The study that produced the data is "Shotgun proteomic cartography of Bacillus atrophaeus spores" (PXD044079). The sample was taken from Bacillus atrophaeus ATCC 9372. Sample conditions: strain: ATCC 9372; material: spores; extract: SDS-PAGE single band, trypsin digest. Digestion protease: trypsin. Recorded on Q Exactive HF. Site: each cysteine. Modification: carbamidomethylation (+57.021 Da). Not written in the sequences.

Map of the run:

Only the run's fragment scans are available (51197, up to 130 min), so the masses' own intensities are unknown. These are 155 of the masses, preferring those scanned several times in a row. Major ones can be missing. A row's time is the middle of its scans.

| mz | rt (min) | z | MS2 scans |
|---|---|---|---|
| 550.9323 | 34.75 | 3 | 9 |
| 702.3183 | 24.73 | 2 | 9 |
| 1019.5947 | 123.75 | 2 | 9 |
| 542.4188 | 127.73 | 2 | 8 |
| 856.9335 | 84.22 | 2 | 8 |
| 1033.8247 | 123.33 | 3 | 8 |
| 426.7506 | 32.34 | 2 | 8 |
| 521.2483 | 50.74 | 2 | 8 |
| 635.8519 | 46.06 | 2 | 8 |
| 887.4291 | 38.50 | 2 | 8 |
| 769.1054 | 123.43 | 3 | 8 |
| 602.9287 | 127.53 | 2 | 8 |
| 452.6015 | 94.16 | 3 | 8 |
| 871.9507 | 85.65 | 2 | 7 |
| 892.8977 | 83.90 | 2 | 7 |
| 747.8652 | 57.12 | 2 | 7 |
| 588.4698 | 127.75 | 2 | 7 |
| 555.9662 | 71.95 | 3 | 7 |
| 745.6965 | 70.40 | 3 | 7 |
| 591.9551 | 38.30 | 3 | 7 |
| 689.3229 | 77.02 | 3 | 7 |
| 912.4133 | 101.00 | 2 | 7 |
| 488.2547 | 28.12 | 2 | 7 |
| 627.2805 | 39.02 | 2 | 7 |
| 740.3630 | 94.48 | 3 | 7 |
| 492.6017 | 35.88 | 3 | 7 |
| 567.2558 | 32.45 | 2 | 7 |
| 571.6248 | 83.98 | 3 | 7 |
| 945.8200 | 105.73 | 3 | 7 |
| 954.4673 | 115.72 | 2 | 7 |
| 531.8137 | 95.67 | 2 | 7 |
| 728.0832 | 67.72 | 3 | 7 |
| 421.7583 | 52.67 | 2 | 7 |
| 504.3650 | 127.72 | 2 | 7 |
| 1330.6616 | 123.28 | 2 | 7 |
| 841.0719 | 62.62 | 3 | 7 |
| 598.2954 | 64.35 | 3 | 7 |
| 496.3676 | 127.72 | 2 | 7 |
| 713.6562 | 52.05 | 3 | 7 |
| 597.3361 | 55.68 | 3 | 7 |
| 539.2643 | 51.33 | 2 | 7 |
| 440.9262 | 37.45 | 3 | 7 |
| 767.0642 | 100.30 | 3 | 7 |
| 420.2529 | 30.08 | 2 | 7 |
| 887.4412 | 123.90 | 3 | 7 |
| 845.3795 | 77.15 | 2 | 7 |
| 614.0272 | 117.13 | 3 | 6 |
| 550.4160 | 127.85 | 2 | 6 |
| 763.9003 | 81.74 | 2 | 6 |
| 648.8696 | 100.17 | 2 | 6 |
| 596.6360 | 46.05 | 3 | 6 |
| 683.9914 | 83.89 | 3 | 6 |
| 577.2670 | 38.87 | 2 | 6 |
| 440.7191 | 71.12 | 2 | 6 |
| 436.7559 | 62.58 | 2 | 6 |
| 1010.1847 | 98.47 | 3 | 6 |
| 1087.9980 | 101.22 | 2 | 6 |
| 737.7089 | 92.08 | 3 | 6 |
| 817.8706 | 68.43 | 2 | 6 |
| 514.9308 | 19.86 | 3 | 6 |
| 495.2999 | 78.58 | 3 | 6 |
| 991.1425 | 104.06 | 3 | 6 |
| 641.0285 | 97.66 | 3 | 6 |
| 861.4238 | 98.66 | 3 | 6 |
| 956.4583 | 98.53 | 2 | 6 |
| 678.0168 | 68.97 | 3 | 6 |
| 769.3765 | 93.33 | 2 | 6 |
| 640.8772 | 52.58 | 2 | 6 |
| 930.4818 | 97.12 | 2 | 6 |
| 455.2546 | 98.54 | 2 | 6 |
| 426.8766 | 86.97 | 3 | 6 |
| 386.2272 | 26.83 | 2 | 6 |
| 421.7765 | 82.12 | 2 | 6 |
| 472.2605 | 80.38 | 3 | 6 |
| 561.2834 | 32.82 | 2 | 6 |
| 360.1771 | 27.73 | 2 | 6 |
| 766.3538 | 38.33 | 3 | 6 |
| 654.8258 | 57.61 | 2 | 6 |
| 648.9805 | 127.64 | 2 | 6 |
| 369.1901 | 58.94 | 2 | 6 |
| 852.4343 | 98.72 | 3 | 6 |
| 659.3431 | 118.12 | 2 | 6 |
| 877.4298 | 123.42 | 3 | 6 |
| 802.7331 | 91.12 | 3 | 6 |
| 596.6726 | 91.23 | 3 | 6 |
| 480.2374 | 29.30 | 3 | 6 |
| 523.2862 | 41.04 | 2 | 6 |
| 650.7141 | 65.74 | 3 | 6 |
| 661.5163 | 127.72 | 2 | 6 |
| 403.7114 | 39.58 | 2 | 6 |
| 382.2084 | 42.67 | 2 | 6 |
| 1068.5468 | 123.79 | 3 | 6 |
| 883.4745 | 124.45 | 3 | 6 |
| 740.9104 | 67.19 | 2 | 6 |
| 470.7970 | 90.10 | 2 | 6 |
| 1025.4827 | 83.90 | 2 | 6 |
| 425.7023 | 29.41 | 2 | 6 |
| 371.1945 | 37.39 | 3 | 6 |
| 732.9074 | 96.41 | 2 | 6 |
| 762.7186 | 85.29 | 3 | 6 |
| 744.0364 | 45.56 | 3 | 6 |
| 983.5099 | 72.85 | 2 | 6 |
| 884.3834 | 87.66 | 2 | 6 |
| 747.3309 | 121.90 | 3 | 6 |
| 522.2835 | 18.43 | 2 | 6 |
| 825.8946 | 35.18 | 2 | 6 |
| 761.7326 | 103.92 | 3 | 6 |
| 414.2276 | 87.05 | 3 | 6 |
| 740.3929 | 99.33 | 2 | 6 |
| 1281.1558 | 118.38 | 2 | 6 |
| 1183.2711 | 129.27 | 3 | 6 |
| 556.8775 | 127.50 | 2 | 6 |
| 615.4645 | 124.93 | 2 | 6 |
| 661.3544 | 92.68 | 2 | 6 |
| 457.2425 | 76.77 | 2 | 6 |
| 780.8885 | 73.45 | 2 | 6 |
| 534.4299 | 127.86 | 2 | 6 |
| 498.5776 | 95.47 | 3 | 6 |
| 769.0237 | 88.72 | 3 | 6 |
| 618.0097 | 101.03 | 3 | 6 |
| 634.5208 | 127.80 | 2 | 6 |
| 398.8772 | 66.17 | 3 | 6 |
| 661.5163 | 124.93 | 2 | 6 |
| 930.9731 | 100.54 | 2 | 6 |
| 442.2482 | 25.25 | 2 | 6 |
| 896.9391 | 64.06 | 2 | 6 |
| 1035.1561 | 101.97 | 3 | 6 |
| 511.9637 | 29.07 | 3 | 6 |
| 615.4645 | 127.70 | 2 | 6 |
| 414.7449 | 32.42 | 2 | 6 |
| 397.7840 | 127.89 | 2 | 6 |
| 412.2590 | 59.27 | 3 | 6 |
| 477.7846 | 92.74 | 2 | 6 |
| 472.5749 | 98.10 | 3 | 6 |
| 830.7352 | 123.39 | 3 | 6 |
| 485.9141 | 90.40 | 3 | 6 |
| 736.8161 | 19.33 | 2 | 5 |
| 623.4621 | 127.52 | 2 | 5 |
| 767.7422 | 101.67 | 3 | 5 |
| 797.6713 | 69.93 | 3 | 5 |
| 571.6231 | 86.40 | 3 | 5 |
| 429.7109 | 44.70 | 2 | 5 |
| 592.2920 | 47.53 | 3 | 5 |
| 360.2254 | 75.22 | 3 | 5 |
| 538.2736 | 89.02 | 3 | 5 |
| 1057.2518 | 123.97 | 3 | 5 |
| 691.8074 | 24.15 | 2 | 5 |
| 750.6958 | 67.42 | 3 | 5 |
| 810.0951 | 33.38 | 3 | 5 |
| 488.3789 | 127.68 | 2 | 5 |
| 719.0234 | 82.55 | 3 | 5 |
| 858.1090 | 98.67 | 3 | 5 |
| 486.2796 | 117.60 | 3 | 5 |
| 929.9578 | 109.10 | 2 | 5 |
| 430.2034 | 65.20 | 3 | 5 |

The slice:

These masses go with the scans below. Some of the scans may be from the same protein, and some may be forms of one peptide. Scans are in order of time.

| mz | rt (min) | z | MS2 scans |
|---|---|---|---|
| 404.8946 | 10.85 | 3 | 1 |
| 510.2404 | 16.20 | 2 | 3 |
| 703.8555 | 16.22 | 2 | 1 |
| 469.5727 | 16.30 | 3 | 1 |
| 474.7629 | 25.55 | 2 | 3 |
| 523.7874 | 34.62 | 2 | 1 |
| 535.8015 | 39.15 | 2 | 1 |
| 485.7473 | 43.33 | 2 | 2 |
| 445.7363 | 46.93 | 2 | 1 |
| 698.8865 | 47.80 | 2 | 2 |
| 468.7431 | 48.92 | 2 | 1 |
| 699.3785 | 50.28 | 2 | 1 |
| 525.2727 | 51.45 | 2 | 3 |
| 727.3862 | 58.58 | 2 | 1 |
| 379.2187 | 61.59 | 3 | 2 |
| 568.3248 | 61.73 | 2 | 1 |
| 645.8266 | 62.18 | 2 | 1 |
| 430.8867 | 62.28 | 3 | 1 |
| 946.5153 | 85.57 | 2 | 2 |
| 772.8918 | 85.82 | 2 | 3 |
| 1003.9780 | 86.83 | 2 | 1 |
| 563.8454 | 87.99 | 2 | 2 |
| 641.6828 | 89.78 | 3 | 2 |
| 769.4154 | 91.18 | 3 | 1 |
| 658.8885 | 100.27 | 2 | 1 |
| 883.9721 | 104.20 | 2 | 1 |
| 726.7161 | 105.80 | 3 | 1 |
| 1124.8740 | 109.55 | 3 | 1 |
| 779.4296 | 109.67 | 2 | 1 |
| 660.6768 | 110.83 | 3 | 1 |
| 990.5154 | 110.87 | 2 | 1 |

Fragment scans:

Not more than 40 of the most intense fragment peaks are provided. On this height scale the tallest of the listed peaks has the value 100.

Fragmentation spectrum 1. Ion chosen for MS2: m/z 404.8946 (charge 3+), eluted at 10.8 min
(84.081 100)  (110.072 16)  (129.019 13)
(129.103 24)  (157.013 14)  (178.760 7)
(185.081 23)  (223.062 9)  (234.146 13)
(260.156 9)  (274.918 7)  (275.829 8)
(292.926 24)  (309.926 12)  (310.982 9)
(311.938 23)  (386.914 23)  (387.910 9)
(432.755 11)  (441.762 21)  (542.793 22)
Rank 1: KSDLREIHSK
Probability correct: 0.90
Other candidates: -
Source protein: Ribonuclease J (rnj, A0ABN3ZBL5)
Explained peaks: 84.081 -> immonium K-NH3, 110.072 -> immonium H, 129.103 -> y1-H2O, 234.146 -> y2, 432.755 -> y7-H2O++, 441.762 -> y7++, 542.793 -> y9++

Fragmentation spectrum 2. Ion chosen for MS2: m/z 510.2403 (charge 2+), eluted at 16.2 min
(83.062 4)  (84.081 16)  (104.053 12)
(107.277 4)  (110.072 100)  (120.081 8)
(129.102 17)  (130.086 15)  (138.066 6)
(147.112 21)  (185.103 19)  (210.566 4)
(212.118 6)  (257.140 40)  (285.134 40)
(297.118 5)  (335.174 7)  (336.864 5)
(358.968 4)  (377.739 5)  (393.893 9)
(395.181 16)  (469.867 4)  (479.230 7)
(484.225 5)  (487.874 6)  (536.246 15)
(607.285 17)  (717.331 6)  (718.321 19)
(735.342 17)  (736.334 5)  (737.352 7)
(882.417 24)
Rank 1: HFQAGGSGMK
Probability correct: 0.99
Other candidates: -
Source protein: Thiol-disulfide isomerase (BATR1942_04880, A0ABN3Z8N4)
Explained peaks: 84.081 -> immonium K-NH3, 104.053 -> immonium M, 110.072 -> immonium H, 120.081 -> immonium F, 129.102 -> y1-H2O, 130.086 -> y1-NH3, 147.112 -> y1, 257.140 -> a2, 285.134 -> b2, 335.174 -> y3, 395.181 -> b3-H2O, 479.230 -> y5, 484.225 -> b4, 536.246 -> y6, 607.285 -> y7, 717.331 -> y8-H2O, 718.321 -> y8-NH3, 735.342 -> y8, 882.417 -> y9

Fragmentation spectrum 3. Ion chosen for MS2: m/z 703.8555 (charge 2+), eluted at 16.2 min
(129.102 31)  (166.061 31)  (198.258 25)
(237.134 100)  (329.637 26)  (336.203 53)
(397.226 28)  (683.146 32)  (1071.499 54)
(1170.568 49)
Rank 1: VHVSGHGSQEELK
Probability correct: 0.60
Other candidates: anything else 0.40
Source protein: Ribonuclease J (rnj, A0ABN3ZBL5), if the peptide is right
Explained peaks: 129.102 -> y1-H2O, 237.134 -> b2, 336.203 -> b3, 1071.499 -> y10, 1170.568 -> y11

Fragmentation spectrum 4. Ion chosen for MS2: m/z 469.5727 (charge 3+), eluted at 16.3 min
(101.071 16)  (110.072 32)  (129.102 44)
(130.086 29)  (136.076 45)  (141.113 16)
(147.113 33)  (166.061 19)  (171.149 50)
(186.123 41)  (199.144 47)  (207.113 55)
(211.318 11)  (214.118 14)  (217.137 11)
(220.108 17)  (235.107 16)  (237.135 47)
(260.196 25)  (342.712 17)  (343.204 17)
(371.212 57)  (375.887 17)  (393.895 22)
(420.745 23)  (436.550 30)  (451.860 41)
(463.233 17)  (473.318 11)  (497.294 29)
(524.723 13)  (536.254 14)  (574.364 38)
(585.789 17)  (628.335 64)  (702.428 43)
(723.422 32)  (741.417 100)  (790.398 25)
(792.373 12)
Rank 1: VHVSGHGSQEELK
Probability correct: 0.90
Other candidates: -
Source protein: Ribonuclease J (rnj, A0ABN3ZBL5)
Explained peaks: 101.071 -> immonium Q, 110.072 -> immonium H, 129.102 -> y1-H2O, 130.086 -> y1-NH3, 147.113 -> y1, 237.135 -> b2, 260.196 -> y2, 436.550 -> y12+++, 536.254 -> y10++, 585.789 -> y11++, 628.335 -> y5-H2O, 790.398 -> y7

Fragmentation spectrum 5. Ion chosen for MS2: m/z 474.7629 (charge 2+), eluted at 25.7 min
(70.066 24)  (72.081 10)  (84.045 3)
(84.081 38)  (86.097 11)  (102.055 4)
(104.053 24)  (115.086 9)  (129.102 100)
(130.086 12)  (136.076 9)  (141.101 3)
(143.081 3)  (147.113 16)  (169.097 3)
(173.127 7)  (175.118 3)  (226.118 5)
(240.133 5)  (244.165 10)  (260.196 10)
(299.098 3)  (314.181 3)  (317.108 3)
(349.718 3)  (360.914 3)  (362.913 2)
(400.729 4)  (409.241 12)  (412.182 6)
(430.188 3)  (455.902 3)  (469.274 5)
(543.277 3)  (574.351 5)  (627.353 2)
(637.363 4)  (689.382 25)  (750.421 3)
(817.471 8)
Rank 1: MKDNSLLK
Probability correct: 0.99
Other candidates: -
Source protein: Asp23/Gls24 family envelope stress response protein (BATR1942_10480, A0ABN3ZDZ0)
Explained peaks: 84.081 -> immonium K-NH3, 86.097 -> immonium L/I, 104.053 -> immonium M, 129.102 -> y1-H2O, 130.086 -> y1-NH3, 147.113 -> y1, 260.196 -> y2, 299.098 -> DNS-H2O internal, 317.108 -> DNS internal, 400.729 -> y7-NH3++, 409.241 -> y7++, 430.188 -> DNSL internal, 574.351 -> y5, 689.382 -> y6, 817.471 -> y7

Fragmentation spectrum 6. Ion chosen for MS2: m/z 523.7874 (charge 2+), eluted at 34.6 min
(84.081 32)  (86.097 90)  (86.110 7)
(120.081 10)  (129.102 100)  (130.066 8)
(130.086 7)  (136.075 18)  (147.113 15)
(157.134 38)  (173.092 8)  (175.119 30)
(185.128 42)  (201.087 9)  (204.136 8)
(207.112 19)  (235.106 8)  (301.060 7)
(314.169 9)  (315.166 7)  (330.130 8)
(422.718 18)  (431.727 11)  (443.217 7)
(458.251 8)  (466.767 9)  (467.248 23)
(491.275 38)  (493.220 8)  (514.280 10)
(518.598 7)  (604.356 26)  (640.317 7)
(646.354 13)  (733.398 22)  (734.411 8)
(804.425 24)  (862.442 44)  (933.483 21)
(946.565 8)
Rank 1: IAEEIGMKR
Probability correct: 0.99
Other candidates: -
Source protein: Ribonuclease J (rnj, A0ABN3ZBL5)
Explained peaks: 84.081 -> immonium K-NH3, 86.097 -> immonium L/I, 157.134 -> a2, 173.092 -> AE-CO internal, 175.119 -> y1, 185.128 -> b2, 201.087 -> AE internal, 314.169 -> b3, 330.130 -> AEE internal, 422.718 -> y7-H2O++, 431.727 -> y7++, 443.217 -> b4, 467.248 -> y8++, 491.275 -> y4, 604.356 -> y5, 733.398 -> y6, 862.442 -> y7, 933.483 -> y8

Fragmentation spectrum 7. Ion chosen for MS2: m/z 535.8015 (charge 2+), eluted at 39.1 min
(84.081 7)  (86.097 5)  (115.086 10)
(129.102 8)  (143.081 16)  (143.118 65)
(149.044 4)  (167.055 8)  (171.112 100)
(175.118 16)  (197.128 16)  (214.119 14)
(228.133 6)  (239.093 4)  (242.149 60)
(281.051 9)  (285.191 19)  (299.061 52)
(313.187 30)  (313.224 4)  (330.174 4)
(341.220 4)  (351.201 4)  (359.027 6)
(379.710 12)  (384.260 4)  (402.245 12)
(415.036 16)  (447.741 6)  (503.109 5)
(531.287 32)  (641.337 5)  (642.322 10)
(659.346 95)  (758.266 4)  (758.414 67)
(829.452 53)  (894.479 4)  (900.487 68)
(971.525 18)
Rank 1: VAAAVQENIR
Probability correct: 0.99
Other candidates: -
Source protein: Asp23/Gls24 family envelope stress response protein (BATR1942_10480, A0ABN3ZDZ0)
Explained peaks: 86.097 -> immonium L/I, 115.086 -> AA-CO internal, 143.081 -> AA internal, 143.118 -> a2, 171.112 -> b2, 175.118 -> y1, 214.119 -> AAA internal, 228.133 -> VQ internal, 242.149 -> b3, 285.191 -> a4, 313.187 -> b4, 330.174 -> y5++, 379.710 -> y6++, 402.245 -> y3, 531.287 -> y4, 641.337 -> y5-H2O, 642.322 -> y5-NH3, 659.346 -> y5, 758.414 -> y6, 829.452 -> y7, 900.487 -> y8, 971.525 -> y9

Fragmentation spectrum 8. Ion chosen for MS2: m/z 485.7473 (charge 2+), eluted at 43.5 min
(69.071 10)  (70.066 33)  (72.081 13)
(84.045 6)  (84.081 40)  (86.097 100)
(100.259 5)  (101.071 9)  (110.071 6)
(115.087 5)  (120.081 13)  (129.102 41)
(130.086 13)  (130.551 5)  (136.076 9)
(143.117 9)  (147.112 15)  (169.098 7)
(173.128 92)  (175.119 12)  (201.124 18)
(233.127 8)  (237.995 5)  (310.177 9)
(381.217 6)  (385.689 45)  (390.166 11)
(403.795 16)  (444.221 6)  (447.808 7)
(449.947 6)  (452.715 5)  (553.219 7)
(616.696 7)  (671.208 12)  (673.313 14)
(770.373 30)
Rank 1: TVPYEYAK
Probability correct: 0.98
Other candidates: -
Source protein: Prephenate dehydratase (pheA, A0ABM5LZE9)
Explained peaks: 70.066 -> immonium P, 72.081 -> immonium V, 84.045 -> immonium E-H2O, 84.081 -> immonium K-NH3, 129.102 -> y1-H2O, 130.086 -> y1-NH3, 136.076 -> immonium Y, 147.112 -> y1, 173.128 -> a2, 201.124 -> b2, 381.217 -> y3, 385.689 -> y6++, 390.166 -> PYE internal, 673.313 -> y5, 770.373 -> y6

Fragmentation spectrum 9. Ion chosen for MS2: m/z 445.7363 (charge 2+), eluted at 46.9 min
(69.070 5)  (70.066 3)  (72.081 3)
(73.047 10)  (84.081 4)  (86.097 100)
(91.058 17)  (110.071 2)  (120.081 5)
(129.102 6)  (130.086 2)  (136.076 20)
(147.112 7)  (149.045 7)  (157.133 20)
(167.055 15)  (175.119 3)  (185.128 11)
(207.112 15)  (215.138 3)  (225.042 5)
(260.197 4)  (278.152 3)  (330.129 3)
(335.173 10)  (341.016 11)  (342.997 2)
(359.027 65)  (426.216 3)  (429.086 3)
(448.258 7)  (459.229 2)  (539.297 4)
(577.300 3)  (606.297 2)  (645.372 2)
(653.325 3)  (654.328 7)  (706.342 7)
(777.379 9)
Against scan 6, the neutral mass is about 156.10 Da lighter. The peaks in common include scan 6's b2. Shifted by that mass: that scan's y4 to 335.173 (y3 here), y5 to 448.258 (y4 here), y6 to 577.300 (y5 here), y7 to 706.342 (y6 here), y8 to 777.379 (y7 here).
Rank 1: IAEEIGMK
Probability correct: 0.99
Other candidates: -
Source protein: Ribonuclease J (rnj, A0ABN3ZBL5)
Explained peaks: 84.081 -> immonium K-NH3, 86.097 -> immonium L/I, 129.102 -> y1-H2O, 130.086 -> y1-NH3, 147.112 -> y1, 157.133 -> a2, 185.128 -> b2, 278.152 -> y2, 330.129 -> AEE internal, 335.173 -> y3, 448.258 -> y4, 577.300 -> y5, 706.342 -> y6, 777.379 -> y7

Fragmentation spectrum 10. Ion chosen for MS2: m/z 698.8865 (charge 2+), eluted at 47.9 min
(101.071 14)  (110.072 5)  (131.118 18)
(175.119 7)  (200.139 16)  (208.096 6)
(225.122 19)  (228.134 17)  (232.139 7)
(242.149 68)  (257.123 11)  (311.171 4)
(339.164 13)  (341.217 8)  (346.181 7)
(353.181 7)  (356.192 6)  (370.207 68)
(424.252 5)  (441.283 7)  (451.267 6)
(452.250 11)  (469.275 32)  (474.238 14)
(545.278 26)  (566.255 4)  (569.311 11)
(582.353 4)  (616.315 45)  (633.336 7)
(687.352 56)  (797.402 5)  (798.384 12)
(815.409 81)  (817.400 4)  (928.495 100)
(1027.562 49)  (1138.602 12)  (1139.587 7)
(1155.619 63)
Rank 1: IQQVIQAAAQNGR
Probability correct: 0.99
Other candidates: -
Source protein: Ribonuclease J (rnj, A0ABN3ZBL5)
Explained peaks: 101.071 -> immonium Q, 175.119 -> y1, 200.139 -> QV-CO internal, 225.122 -> b2-NH3, 228.134 -> QV internal, 232.139 -> y2, 242.149 -> b2, 257.123 -> QQ internal, 341.217 -> QVI internal, 346.181 -> y3, 353.181 -> b3-NH3, 356.192 -> QQV internal, 370.207 -> b3, 441.283 -> a4, 451.267 -> b4-H2O, 452.250 -> b4-NH3, 469.275 -> b4, 474.238 -> y4, 545.278 -> y5, 616.315 -> y6, 687.352 -> y7, 798.384 -> y8-NH3, 815.409 -> y8, 928.495 -> y9, 1027.562 -> y10, 1138.602 -> y11-NH3, 1155.619 -> y11

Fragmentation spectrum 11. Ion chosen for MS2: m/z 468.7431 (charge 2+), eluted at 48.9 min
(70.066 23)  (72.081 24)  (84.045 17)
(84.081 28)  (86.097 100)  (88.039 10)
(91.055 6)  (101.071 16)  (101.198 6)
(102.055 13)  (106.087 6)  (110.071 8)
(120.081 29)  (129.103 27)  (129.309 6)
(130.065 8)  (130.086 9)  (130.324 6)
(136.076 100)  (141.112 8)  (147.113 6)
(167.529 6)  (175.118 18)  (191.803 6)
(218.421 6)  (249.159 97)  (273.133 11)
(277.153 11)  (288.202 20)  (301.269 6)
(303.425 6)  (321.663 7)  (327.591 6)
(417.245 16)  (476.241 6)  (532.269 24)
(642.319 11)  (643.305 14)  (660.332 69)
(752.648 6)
Rank 1: YIQDELR
Probability correct: 0.99
Other candidates: -
Source protein: N-acetylmuramoyl-L-alanine amidase (BATR1942_19380, A0ABN3ZIJ2)
Explained peaks: 84.045 -> immonium E-H2O, 86.097 -> immonium L/I, 88.039 -> immonium D, 101.071 -> immonium Q, 102.055 -> immonium E, 136.076 -> immonium Y, 175.118 -> y1, 249.159 -> a2, 277.153 -> b2, 288.202 -> y2, 321.663 -> y5-H2O++, 417.245 -> y3, 532.269 -> y4, 642.319 -> y5-H2O, 643.305 -> y5-NH3, 660.332 -> y5

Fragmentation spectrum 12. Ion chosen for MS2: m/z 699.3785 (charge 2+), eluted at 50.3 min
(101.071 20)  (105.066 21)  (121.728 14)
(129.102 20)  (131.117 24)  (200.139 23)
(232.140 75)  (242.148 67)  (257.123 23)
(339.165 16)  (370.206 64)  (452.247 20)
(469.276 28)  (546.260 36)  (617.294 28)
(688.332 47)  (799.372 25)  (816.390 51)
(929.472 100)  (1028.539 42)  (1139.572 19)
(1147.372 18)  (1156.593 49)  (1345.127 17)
Against scan 10, this peptide measures about 0.98 Da heavier. Shared peaks include that scan's b2, b3, b4 and y2. Moved by the same mass: that scan's y5 to 546.260, y6 to 617.294, y7 to 688.332, y8 to 816.390, y9 to 929.472.
Rank 1: IQQVIQAAAQN(deam)GR
Probability correct: 0.98
Other candidates: -
Source protein: Ribonuclease J (rnj, A0ABN3ZBL5)
Explained peaks: 101.071 -> immonium Q, 232.140 -> y2, 242.148 -> b2, 257.123 -> QQ internal, 370.206 -> b3, 452.247 -> b4-NH3, 469.276 -> b4, 546.260 -> y5, 617.294 -> y6, 688.332 -> y7, 799.372 -> y8-NH3, 816.390 -> y8, 929.472 -> y9, 1028.539 -> y10, 1139.572 -> y11-NH3, 1156.593 -> y11

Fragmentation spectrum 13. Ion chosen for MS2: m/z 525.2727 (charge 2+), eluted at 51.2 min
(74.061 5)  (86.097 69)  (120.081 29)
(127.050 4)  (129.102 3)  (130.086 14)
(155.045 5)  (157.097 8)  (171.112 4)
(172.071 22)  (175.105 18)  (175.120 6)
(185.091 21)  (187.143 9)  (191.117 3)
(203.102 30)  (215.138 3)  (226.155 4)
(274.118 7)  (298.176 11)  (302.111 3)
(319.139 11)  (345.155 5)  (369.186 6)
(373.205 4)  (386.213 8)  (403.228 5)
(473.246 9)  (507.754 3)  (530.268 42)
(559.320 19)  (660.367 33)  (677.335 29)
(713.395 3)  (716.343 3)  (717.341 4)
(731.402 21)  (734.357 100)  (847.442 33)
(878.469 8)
Rank 1: GNFATGVVER
Probability correct: 0.98
Other candidates: -
Source protein: Asp23/Gls24 family envelope stress response protein (BATR1942_10480, A0ABN3ZDZ0)
Explained peaks: 74.061 -> immonium T, 120.081 -> immonium F, 155.045 -> b2-NH3, 172.071 -> b2, 175.120 -> y1, 302.111 -> b3-NH3, 319.139 -> b3, 403.228 -> y3, 559.320 -> y5, 660.367 -> y6, 713.395 -> y7-H2O, 731.402 -> y7, 878.469 -> y8
Likely interfering peptide: TTIGFGSPNR/2 at m/z 525.27, with 203.102 -> b2, 373.205 -> b4, 386.213 -> y3, 473.246 -> y4, 530.268 -> y5, 677.335 -> y6, 734.357 -> y7, 847.442 -> y8

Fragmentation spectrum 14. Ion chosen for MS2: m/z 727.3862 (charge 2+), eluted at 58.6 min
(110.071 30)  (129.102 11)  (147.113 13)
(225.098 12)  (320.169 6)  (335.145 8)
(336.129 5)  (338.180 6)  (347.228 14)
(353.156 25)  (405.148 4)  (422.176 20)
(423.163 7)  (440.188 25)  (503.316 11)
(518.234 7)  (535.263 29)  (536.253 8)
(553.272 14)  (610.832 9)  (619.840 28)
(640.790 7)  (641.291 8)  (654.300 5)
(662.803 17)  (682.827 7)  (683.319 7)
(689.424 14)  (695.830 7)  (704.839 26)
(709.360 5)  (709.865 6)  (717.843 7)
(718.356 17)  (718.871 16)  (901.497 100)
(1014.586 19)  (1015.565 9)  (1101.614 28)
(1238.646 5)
Rank 1: TNHSIPDSVGVSLK
Probability correct: 0.99
Other candidates: -
Source protein: Ribonuclease J (rnj, A0ABN3ZBL5)
Explained peaks: 110.071 -> immonium H, 129.102 -> y1-H2O, 147.113 -> y1, 225.098 -> HS internal, 320.169 -> HSI-H2O internal, 335.145 -> b3-H2O, 336.129 -> b3-NH3, 338.180 -> HSI internal, 347.228 -> y3, 353.156 -> b3, 422.176 -> b4-H2O, 423.163 -> b4-NH3, 440.188 -> b4, 503.316 -> y5, 535.263 -> b5-H2O, 553.272 -> b5, 610.832 -> y12-H2O++, 619.840 -> y12++, 689.424 -> y7, 718.871 -> precursor-NH3++, 901.497 -> y9, 1014.586 -> y10, 1101.614 -> y11

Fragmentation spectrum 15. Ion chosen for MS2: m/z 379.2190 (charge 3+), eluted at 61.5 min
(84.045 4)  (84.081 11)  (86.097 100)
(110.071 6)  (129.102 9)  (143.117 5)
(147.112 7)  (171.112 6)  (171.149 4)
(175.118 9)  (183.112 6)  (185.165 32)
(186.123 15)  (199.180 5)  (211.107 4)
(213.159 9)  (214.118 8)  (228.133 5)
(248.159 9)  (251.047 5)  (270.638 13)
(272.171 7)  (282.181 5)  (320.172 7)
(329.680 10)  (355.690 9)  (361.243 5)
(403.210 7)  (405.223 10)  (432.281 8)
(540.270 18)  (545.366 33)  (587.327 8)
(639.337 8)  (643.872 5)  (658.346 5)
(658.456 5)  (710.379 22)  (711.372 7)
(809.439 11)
Rank 1: LNVVAVHMPR
Probability correct: 0.99
Other candidates: -
Source protein: Thiol-disulfide isomerase (BATR1942_04880, A0ABN3Z8N4)
Explained peaks: 86.097 -> immonium L/I, 110.071 -> immonium H, 143.117 -> VA-CO internal, 171.112 -> VA internal, 175.118 -> y1, 186.123 -> NV-CO internal, 211.107 -> b2-NH3, 214.118 -> NV internal, 228.133 -> b2, 270.638 -> y4++, 272.171 -> y2, 320.172 -> y5++, 355.690 -> y6++, 403.210 -> y3, 405.223 -> y7++, 540.270 -> y4, 639.337 -> y5, 710.379 -> y6, 809.439 -> y7

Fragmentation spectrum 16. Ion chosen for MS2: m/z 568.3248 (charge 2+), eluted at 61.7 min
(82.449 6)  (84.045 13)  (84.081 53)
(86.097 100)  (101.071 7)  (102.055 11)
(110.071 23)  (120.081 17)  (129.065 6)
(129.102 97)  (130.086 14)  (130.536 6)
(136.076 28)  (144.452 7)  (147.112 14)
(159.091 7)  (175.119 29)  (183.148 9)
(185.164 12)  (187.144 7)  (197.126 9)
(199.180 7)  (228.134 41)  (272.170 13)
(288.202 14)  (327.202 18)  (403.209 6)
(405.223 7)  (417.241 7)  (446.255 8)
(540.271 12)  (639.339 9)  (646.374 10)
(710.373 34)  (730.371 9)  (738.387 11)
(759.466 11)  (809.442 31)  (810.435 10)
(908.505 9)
The same neutral mass as scan 15, at another charge and at about the same time. Shared peaks include scan 15's y1, y2, y3, y4, y5, y6, y7 and y7++.
Rank 1: LNVVAVHMPR
Probability correct: 0.99
Other candidates: -
Source protein: Thiol-disulfide isomerase (BATR1942_04880, A0ABN3Z8N4)
Explained peaks: 86.097 -> immonium L/I, 110.071 -> immonium H, 175.119 -> y1, 228.134 -> b2, 272.170 -> y2, 327.202 -> b3, 403.209 -> y3, 405.223 -> y7++, 540.271 -> y4, 639.339 -> y5, 710.373 -> y6, 809.442 -> y7, 908.505 -> y8

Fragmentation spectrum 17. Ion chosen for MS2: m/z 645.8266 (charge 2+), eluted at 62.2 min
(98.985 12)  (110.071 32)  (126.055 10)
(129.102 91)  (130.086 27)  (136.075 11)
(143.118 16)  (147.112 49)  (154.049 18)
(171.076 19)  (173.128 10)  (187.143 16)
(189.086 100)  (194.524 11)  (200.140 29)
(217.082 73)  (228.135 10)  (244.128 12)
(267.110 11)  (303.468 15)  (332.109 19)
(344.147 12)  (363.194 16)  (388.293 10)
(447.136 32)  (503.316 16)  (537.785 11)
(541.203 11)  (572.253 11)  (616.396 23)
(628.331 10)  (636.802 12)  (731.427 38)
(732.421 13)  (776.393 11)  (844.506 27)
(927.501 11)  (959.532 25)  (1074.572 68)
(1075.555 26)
Rank 1: SEDDLDLDKIK
Probability correct: 0.99
Other candidates: -
Source protein: Thiol-disulfide isomerase (BATR1942_04880, A0ABN3Z8N4)
Explained peaks: 129.102 -> y1-H2O, 130.086 -> y1-NH3, 147.112 -> y1, 189.086 -> a2, 217.082 -> b2, 244.128 -> DK internal, 332.109 -> b3, 344.147 -> DDL internal, 388.293 -> y3, 447.136 -> b4, 503.316 -> y4, 537.785 -> y9++, 616.396 -> y5, 731.427 -> y6, 844.506 -> y7, 959.532 -> y8, 1074.572 -> y9

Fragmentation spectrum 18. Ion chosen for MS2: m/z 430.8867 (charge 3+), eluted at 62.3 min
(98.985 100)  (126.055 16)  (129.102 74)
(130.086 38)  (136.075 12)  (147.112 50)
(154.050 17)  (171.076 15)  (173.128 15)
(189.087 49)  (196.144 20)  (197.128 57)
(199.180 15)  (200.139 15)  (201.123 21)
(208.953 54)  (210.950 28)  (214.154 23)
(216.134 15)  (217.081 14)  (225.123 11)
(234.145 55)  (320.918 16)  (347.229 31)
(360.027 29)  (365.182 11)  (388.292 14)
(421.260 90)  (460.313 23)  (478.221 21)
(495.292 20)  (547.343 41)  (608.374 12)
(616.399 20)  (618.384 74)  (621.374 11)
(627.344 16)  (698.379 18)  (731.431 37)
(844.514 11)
The same neutral mass as scan 17, in a different charge state and at about the same time. Recurring here: scan 17's b2, y1, y3, y5, y6 and y7.
Rank 1: SEDDLDLDKIK
Probability correct: 0.99
Other candidates: -
Source protein: Thiol-disulfide isomerase (BATR1942_04880, A0ABN3Z8N4)
Explained peaks: 129.102 -> y1-H2O, 130.086 -> y1-NH3, 147.112 -> y1, 189.087 -> a2, 217.081 -> b2, 388.292 -> y3, 616.399 -> y5, 731.431 -> y6, 844.514 -> y7

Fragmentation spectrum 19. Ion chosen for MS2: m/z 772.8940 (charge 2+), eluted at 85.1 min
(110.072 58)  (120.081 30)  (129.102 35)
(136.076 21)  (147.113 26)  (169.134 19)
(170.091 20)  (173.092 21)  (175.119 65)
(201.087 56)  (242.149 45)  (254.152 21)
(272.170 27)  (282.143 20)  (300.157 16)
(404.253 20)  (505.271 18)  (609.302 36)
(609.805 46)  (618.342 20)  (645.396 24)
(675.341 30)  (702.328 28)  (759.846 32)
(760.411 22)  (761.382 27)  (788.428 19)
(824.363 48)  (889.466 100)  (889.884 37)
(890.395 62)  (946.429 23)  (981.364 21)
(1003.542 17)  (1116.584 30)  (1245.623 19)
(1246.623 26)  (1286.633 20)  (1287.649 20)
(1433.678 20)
Rank 1: EAVENIEDLQSAVK
Probability correct: 0.99
Other candidates: -
Source protein: Spore coat protein (Outermost layer) (BATR1942_03515, A0ABN3Z7Z8)
Explained peaks: 129.102 -> y1-H2O, 147.113 -> y1, 173.092 -> a2, 201.087 -> b2, 282.143 -> b3-H2O, 300.157 -> b3, 404.253 -> y4, 645.396 -> y6, 760.411 -> y7, 889.466 -> y8, 1116.584 -> y10, 1245.623 -> y11, 1246.623 -> y11 isotope

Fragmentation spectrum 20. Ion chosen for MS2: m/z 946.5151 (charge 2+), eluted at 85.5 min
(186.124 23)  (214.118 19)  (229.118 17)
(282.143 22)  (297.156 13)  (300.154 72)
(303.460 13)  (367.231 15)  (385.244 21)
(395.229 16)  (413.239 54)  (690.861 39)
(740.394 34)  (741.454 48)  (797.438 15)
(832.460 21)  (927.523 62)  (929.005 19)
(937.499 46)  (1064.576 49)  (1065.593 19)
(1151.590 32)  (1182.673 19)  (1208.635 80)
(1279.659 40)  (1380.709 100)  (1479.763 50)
Rank 1: EVAIVTAGSHGEPLAALTR
Probability correct: 0.99
Other candidates: -
Source protein: Ribonuclease J (rnj, A0ABN3ZBL5)
Explained peaks: 229.118 -> b2, 282.143 -> b3-H2O, 300.154 -> b3, 385.244 -> a4, 395.229 -> b4-H2O, 413.239 -> b4, 690.861 -> y14++, 740.394 -> y15++, 741.454 -> y7, 832.460 -> y17++, 927.523 -> y9, 937.499 -> precursor-H2O++, 1064.576 -> y10, 1151.590 -> b12, 1208.635 -> y12, 1279.659 -> y13, 1380.709 -> y14, 1479.763 -> y15

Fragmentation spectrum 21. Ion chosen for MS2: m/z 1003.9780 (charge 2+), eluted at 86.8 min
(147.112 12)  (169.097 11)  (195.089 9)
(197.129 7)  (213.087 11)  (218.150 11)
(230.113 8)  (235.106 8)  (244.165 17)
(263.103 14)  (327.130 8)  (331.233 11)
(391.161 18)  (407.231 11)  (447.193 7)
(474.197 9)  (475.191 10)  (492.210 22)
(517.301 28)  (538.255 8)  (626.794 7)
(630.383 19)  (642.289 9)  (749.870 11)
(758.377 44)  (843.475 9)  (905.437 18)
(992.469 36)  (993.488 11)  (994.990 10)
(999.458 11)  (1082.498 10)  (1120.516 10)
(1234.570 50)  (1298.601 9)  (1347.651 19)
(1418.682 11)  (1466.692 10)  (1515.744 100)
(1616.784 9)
Rank 1: FDQTPALNQSCDIGEIAK
Probability correct: 0.99
Other candidates: -
Source protein: Ribonuclease J (rnj, A0ABN3ZBL5)
Explained peaks: 147.112 -> y1, 169.097 -> PA internal, 218.150 -> y2, 230.113 -> QT internal, 235.106 -> a2, 263.103 -> b2, 331.233 -> y3, 391.161 -> b3, 474.197 -> b4-H2O, 492.210 -> b4, 517.301 -> y5, 630.383 -> y6, 642.289 -> b6-H2O, 749.870 -> y14-NH3++, 758.377 -> y14++, 905.437 -> y8, 992.469 -> y9, 1120.516 -> y10, 1234.570 -> y11, 1347.651 -> y12, 1418.682 -> y13, 1515.744 -> y14, 1616.784 -> y15

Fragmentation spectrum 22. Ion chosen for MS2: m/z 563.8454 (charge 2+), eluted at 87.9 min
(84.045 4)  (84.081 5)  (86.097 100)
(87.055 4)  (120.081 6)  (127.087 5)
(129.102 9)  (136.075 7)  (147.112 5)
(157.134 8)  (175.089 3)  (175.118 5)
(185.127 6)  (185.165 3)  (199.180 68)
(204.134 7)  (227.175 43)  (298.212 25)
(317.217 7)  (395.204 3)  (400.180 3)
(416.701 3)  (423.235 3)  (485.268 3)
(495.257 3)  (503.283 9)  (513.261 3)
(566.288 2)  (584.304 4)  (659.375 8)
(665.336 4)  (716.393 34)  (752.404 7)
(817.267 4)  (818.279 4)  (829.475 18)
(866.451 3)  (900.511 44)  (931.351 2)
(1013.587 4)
Rank 1: IIALGGVGEIGK
Probability correct: 0.99
Other candidates: -
Source protein: Ribonuclease J (rnj, A0ABN3ZBL5)
Explained peaks: 84.045 -> immonium E-H2O, 84.081 -> immonium K-NH3, 86.097 -> immonium L/I, 129.102 -> y1-H2O, 147.112 -> y1, 157.134 -> IA-CO internal, 185.127 -> IA internal, 199.180 -> a2, 204.134 -> y2, 227.175 -> b2, 298.212 -> b3, 317.217 -> y3, 485.268 -> y5-H2O, 503.283 -> y5, 659.375 -> y7, 716.393 -> y8, 829.475 -> y9, 900.511 -> y10, 1013.587 -> y11

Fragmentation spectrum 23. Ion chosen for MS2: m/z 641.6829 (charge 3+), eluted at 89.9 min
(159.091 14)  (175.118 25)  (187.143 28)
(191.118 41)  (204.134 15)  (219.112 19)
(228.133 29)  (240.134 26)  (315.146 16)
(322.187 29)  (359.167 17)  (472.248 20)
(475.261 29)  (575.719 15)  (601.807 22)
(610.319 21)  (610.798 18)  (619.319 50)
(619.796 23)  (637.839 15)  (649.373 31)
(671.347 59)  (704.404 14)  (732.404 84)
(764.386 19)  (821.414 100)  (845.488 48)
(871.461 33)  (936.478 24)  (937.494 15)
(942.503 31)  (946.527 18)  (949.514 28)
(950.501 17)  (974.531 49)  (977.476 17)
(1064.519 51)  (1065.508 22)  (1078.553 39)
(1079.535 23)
Rank 1: RSDIFLIEKGDVVEFR
Probability correct: 0.99
Other candidates: -
Source protein: Ribonuclease J (rnj, A0ABN3ZBL5)
Explained peaks: 175.118 -> y1, 322.187 -> y2, 359.167 -> b3, 472.248 -> b4, 475.261 -> y8++, 619.319 -> b5, 637.839 -> b11++, 649.373 -> y5, 704.404 -> a6, 732.404 -> b6, 764.386 -> y6, 821.414 -> y7, 845.488 -> b7, 949.514 -> y8, 974.531 -> b8, 1078.553 -> y9

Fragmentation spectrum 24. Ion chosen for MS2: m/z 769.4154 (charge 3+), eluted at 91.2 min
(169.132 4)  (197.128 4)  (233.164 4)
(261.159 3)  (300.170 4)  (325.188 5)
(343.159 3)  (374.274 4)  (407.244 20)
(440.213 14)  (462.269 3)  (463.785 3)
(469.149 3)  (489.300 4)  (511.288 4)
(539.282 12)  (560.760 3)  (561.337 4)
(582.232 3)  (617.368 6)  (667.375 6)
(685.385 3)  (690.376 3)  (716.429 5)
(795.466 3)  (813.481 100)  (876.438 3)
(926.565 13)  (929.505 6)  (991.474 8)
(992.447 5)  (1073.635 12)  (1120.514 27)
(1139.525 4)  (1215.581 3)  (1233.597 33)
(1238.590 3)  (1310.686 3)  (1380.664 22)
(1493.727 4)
Rank 1: KLGYVEADDELFIPVQDVKK
Probability correct: 0.99
Other candidates: -
Source protein: Ribonuclease J (rnj, A0ABN3ZBL5)
Explained peaks: 169.132 -> PV-CO internal, 197.128 -> PV internal, 233.164 -> LF-CO internal, 261.159 -> LF internal, 325.188 -> PVQ internal, 343.159 -> VQD internal, 374.274 -> y3, 407.244 -> y7++, 440.213 -> PVQD internal, 462.269 -> b4, 463.785 -> y8++, 489.300 -> y4, 539.282 -> PVQDV internal, 560.760 -> b10++, 561.337 -> b5, 617.368 -> y5, 667.375 -> PVQDVK internal, 690.376 -> b6, 716.429 -> y6, 795.466 -> y7-H2O, 813.481 -> y7, 876.438 -> b8, 926.565 -> y8, 991.474 -> b9, 1073.635 -> y9, 1120.514 -> b10, 1215.581 -> b11-H2O, 1233.597 -> b11, 1380.664 -> b12

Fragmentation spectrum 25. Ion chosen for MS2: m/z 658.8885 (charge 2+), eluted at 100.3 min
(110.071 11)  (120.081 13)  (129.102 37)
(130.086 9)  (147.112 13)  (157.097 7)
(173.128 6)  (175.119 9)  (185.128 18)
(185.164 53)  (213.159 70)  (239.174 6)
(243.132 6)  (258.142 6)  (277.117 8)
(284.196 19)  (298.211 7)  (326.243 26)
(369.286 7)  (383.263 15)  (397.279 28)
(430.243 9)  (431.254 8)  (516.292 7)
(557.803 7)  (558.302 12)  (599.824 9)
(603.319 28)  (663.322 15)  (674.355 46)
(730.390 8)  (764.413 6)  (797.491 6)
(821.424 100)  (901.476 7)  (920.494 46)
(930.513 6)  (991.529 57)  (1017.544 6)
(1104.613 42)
Rank 1: VIIAVFASNINR
Probability correct: 0.99
Other candidates: -
Source protein: Ribonuclease J (rnj, A0ABN3ZBL5)
Explained peaks: 120.081 -> immonium F, 175.119 -> y1, 185.128 -> IA internal, 185.164 -> a2, 213.159 -> b2, 284.196 -> IAV internal, 298.211 -> IIA internal, 326.243 -> b3, 369.286 -> a4, 397.279 -> b4, 516.292 -> y4, 603.319 -> y5, 674.355 -> y6, 821.424 -> y7, 920.494 -> y8, 991.529 -> y9, 1104.613 -> y10

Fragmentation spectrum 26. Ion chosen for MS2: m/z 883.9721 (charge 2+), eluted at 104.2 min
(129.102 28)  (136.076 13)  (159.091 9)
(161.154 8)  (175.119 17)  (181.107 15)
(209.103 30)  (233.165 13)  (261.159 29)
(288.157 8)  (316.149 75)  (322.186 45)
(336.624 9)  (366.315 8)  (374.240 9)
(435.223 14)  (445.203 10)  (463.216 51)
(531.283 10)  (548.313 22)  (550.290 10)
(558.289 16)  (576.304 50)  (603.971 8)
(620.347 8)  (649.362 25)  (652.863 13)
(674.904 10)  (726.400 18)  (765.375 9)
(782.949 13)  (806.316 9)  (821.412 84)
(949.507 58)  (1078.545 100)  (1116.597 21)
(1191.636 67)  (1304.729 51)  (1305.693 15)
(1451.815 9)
Relative to scan 23, this peptide measures about 156.10 Da lighter. Recurring here: that scan's y1, y2, y5, y7, y8 and y9. Shifted by that mass: scan 23's b4 to 316.149 (b3 here), b5 to 463.216 (b4 here), b6 to 576.304 (b5 here).
Rank 1: SDIFLIEKGDVVEFR
Probability correct: 0.99
Other candidates: -
Source protein: Ribonuclease J (rnj, A0ABN3ZBL5)
Explained peaks: 175.119 -> y1, 233.165 -> IF-CO internal, 261.159 -> IF internal, 288.157 -> a3, 316.149 -> b3, 322.186 -> y2, 374.240 -> IFL internal, 435.223 -> a4, 445.203 -> b4-H2O, 463.216 -> b4, 550.290 -> y4, 558.289 -> b5-H2O, 576.304 -> b5, 649.362 -> y5, 652.863 -> y11++, 726.400 -> y12++, 782.949 -> y13++, 821.412 -> y7, 949.507 -> y8, 1078.545 -> y9, 1191.636 -> y10, 1304.729 -> y11, 1451.815 -> y12

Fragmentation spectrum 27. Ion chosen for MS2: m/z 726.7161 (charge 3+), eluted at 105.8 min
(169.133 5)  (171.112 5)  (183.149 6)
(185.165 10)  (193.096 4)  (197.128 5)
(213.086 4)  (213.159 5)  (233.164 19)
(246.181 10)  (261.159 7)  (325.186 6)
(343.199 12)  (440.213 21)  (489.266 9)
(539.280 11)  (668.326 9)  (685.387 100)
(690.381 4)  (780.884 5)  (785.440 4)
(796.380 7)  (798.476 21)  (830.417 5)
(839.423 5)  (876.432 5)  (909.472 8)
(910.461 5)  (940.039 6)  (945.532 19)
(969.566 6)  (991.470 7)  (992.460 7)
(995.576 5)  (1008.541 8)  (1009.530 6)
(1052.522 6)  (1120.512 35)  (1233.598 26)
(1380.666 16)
Relative to scan 24, this peptide measures about 128.10 Da lighter. Recurring here: scan 24's b6, b9, b10, b11 and b12. Shifted by that mass, divided by the ion's charge: that scan's y3 to 246.181 (y2 here), y5 to 489.266 (y4 here), y7 to 685.387 (y6 here), y7++ to 343.199 (y6++ here), y8 to 798.476 (y7 here).
Rank 1: KLGYVEADDELFIPVQDVK
Probability correct: 0.99
Other candidates: -
Source protein: Ribonuclease J (rnj, A0ABN3ZBL5)
Explained peaks: 169.133 -> PV-CO internal, 171.112 -> LG internal, 197.128 -> PV internal, 233.164 -> LF-CO internal, 246.181 -> y2, 261.159 -> LF internal, 325.186 -> PVQ internal, 343.199 -> y6++, 440.213 -> PVQD internal, 489.266 -> y4, 539.280 -> PVQDV internal, 685.387 -> y6, 690.381 -> b6, 798.476 -> y7, 909.472 -> b16++, 945.532 -> y8, 991.470 -> b9, 1120.512 -> b10, 1233.598 -> b11, 1380.666 -> b12

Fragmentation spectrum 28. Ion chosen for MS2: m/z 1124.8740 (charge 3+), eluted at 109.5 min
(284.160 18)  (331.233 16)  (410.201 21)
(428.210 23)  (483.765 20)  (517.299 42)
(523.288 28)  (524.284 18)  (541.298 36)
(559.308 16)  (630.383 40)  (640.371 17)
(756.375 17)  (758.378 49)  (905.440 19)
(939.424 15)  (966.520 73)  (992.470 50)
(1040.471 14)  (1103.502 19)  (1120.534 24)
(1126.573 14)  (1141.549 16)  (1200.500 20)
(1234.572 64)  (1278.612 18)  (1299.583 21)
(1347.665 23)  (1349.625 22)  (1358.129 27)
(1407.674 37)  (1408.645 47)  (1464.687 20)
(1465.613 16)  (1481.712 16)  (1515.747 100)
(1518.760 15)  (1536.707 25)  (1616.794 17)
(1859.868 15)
Against scan 21, this peptide measures about 1365.66 Da heavier. Recurring here: scan 21's y8, y9, y10, y11, y12, y14, y14++ and y15.
Rank 1: TSLGSIVCTGDFKFDQTPALNQSCDIGEIAK
Probability correct: 0.90
Other candidates: -
Source protein: Ribonuclease J (rnj, A0ABN3ZBL5)
Explained peaks: 284.160 -> b3-H2O, 331.233 -> y3, 428.210 -> b5-H2O, 517.299 -> y5, 524.284 -> PALNQ internal, 541.298 -> b6-H2O, 559.308 -> b6, 630.383 -> y6, 640.371 -> b7-H2O, 758.378 -> y14++, 905.440 -> y8, 992.470 -> y9, 1103.502 -> y10-NH3, 1120.534 -> y10, 1141.549 -> y20++, 1234.572 -> y11, 1347.665 -> y12, 1349.625 -> b13-NH3, 1358.129 -> y24++, 1407.674 -> y25++, 1515.747 -> y14, 1616.794 -> y15, 1859.868 -> y17

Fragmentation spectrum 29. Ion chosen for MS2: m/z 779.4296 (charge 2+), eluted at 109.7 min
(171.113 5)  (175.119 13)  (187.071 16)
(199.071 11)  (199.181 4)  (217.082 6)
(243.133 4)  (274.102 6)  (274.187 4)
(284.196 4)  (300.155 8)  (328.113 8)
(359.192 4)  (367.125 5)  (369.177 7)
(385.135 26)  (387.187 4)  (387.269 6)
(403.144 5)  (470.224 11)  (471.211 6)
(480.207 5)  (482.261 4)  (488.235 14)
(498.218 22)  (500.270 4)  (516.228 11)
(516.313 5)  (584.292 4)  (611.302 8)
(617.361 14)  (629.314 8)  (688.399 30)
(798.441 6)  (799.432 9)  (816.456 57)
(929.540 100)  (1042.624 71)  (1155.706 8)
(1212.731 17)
Rank 1: ESEGLIIQATELVR
Probability correct: 0.99
Other candidates: -
Source protein: Ribonuclease J (rnj, A0ABN3ZBL5)
Explained peaks: 171.113 -> GL internal, 175.119 -> y1, 187.071 -> EG internal, 199.071 -> b2-H2O, 217.082 -> b2, 243.133 -> EL internal, 274.102 -> SEG internal, 274.187 -> y2, 284.196 -> GLI internal, 300.155 -> EGL internal, 328.113 -> b3-H2O, 385.135 -> b4-H2O, 387.187 -> SEGL internal, 387.269 -> y3, 403.144 -> b4, 488.235 -> a5, 498.218 -> b5-H2O, 516.228 -> b5, 516.313 -> y4, 611.302 -> b6-H2O, 617.361 -> y5, 629.314 -> b6, 688.399 -> y6, 798.441 -> y7-H2O, 799.432 -> y7-NH3, 816.456 -> y7, 929.540 -> y8, 1042.624 -> y9, 1155.706 -> y10, 1212.731 -> y11

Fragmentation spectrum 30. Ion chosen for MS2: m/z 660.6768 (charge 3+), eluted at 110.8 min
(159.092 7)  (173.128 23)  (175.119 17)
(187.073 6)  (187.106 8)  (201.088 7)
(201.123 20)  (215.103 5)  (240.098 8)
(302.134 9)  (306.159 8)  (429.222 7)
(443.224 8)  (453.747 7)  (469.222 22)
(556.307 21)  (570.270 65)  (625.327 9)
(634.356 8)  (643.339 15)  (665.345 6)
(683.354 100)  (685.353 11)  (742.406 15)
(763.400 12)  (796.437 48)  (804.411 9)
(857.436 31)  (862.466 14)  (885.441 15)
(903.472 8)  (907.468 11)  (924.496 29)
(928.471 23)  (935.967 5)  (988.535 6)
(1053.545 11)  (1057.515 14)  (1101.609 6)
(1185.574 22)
Rank 1: SIVTEATETSVVEWSTLK
Probability correct: 0.60
Other candidates: anything else 0.40
Source protein: Ribonuclease J (rnj, A0ABN3ZBL5), if the peptide is right
Explained peaks: 159.092 -> immonium W, 173.128 -> a2, 201.123 -> b2, 634.356 -> y5, 763.400 -> y6, 862.466 -> y7
Likely interfering peptide: KQDALSVDAEQILTYMR/3 at m/z 661.01, with 175.119 -> y1, 306.159 -> y2, 443.224 -> b4, 469.222 -> y3, 556.307 -> b5, 570.270 -> y4, 643.339 -> b6, 683.354 -> y5, 742.406 -> b7, 796.437 -> y6, 857.436 -> b8, 924.496 -> y7, 928.471 -> b9, 1053.545 -> y8, 1057.515 -> b10, 1185.574 -> b11

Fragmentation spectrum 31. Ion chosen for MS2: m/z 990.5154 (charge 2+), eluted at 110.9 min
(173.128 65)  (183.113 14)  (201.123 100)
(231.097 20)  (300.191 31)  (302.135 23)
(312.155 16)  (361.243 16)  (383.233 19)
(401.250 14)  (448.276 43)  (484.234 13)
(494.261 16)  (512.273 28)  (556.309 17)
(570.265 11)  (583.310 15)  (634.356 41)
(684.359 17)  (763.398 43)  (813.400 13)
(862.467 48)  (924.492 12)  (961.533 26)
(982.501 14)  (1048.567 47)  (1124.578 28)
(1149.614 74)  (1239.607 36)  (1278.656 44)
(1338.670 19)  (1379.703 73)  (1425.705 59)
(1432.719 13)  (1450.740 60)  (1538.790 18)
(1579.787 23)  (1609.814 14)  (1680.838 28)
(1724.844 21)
Rank 1: SIVTEATETSVVEWSTLK
Probability correct: 0.99
Other candidates: -
Source protein: Ribonuclease J (rnj, A0ABN3ZBL5)
Explained peaks: 173.128 -> a2, 183.113 -> b2-H2O, 201.123 -> b2, 231.097 -> TE internal, 300.191 -> b3, 302.135 -> TEA internal, 361.243 -> y3, 448.276 -> y4, 512.273 -> b5-H2O, 583.310 -> b6-H2O, 634.356 -> y5, 684.359 -> b7-H2O, 763.398 -> y6, 813.400 -> b8-H2O, 862.467 -> y7, 961.533 -> y8, 1048.567 -> y9, 1149.614 -> y10, 1278.656 -> y11, 1379.703 -> y12, 1432.719 -> y13-H2O, 1450.740 -> y13, 1579.787 -> y14, 1680.838 -> y15

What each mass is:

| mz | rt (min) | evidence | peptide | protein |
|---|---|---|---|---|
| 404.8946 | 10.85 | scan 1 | KSDLREIHSK | rnj |
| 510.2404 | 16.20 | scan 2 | HFQAGGSGMK | Thiol-disulfide isomerase (A0ABN3Z8N4) |
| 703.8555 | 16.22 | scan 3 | VHVSGHGSQEELK (uncertain) | rnj, if the peptide is right |
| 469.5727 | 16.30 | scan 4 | VHVSGHGSQEELK | rnj |
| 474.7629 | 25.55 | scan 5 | MKDNSLLK | Asp23/Gls24 family envelope stress response protein (A0ABN3ZDZ0) |
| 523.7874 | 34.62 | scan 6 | IAEEIGMKR | rnj |
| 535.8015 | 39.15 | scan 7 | VAAAVQENIR | Asp23/Gls24 family envelope stress response protein (A0ABN3ZDZ0) |
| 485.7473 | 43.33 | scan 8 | TVPYEYAK | pheA |
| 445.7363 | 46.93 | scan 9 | IAEEIGMK | rnj |
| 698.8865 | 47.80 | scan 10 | IQQVIQAAAQNGR | rnj |
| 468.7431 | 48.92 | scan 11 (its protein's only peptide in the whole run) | YIQDELR | N-acetylmuramoyl-L-alanine amidase (A0ABN3ZIJ2) (rests on one peptide) |
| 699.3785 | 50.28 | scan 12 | IQQVIQAAAQN(deam)GR | rnj |
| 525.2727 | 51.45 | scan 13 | GNFATGVVER | Asp23/Gls24 family envelope stress response protein (A0ABN3ZDZ0) |
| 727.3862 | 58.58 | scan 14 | TNHSIPDSVGVSLK | rnj |
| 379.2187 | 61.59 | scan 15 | LNVVAVHMPR | Thiol-disulfide isomerase (A0ABN3Z8N4) |
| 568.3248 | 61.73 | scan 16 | LNVVAVHMPR | Thiol-disulfide isomerase (A0ABN3Z8N4) |
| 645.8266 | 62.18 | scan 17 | SEDDLDLDKIK | Thiol-disulfide isomerase (A0ABN3Z8N4) |
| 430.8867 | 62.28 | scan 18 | SEDDLDLDKIK | Thiol-disulfide isomerase (A0ABN3Z8N4) |
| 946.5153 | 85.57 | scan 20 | EVAIVTAGSHGEPLAALTR | rnj |
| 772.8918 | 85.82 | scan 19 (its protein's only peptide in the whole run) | EAVENIEDLQSAVK | Spore coat protein (Outermost layer) (A0ABN3Z7Z8) (rests on one peptide) |
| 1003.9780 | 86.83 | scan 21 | FDQTPALNQSCDIGEIAK | rnj |
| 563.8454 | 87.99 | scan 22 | IIALGGVGEIGK | rnj |
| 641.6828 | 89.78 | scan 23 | RSDIFLIEKGDVVEFR | rnj |
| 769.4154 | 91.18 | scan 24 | KLGYVEADDELFIPVQDVKK | rnj |
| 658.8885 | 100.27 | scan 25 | VIIAVFASNINR | rnj |
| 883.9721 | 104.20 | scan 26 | SDIFLIEKGDVVEFR | rnj |
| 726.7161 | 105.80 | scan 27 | KLGYVEADDELFIPVQDVK | rnj |
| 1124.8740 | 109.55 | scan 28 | TSLGSIVCTGDFKFDQTPALNQSCDIGEIAK | rnj |
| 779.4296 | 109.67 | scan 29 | ESEGLIIQATELVR | rnj |
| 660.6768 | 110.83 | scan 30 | SIVTEATETSVVEWSTLK (uncertain) | rnj, if the peptide is right |
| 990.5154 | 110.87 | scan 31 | SIVTEATETSVVEWSTLK | rnj |

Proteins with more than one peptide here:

- Scans 1, 4, 6, 9, 10, 12, 14, 20, 21, 22, 23, 24, 25, 26, 27, 28, 29 and 31: 17 peptides of Ribonuclease J (rnj, A0ABN3ZBL5). These scans cover residues 11-22, 116-125, 140-184, 227-251, 269-288, 293-311, 363-375, 402-425 and 496-527 of its 555 residues. Scans 3 and 30 may belong here too.
- Scans 2, 15, 16, 17 and 18: 3 peptides of Thiol-disulfide isomerase (BATR1942_04880, A0ABN3Z8N4). These scans cover residues 62-82 and 125-134 of its 152 residues.
- Scans 5, 7 and 13: 3 peptides of Asp23/Gls24 family envelope stress response protein (BATR1942_10480, A0ABN3ZDZ0). These scans cover residues 1-8, 45-54 and 90-99 of its 135 residues.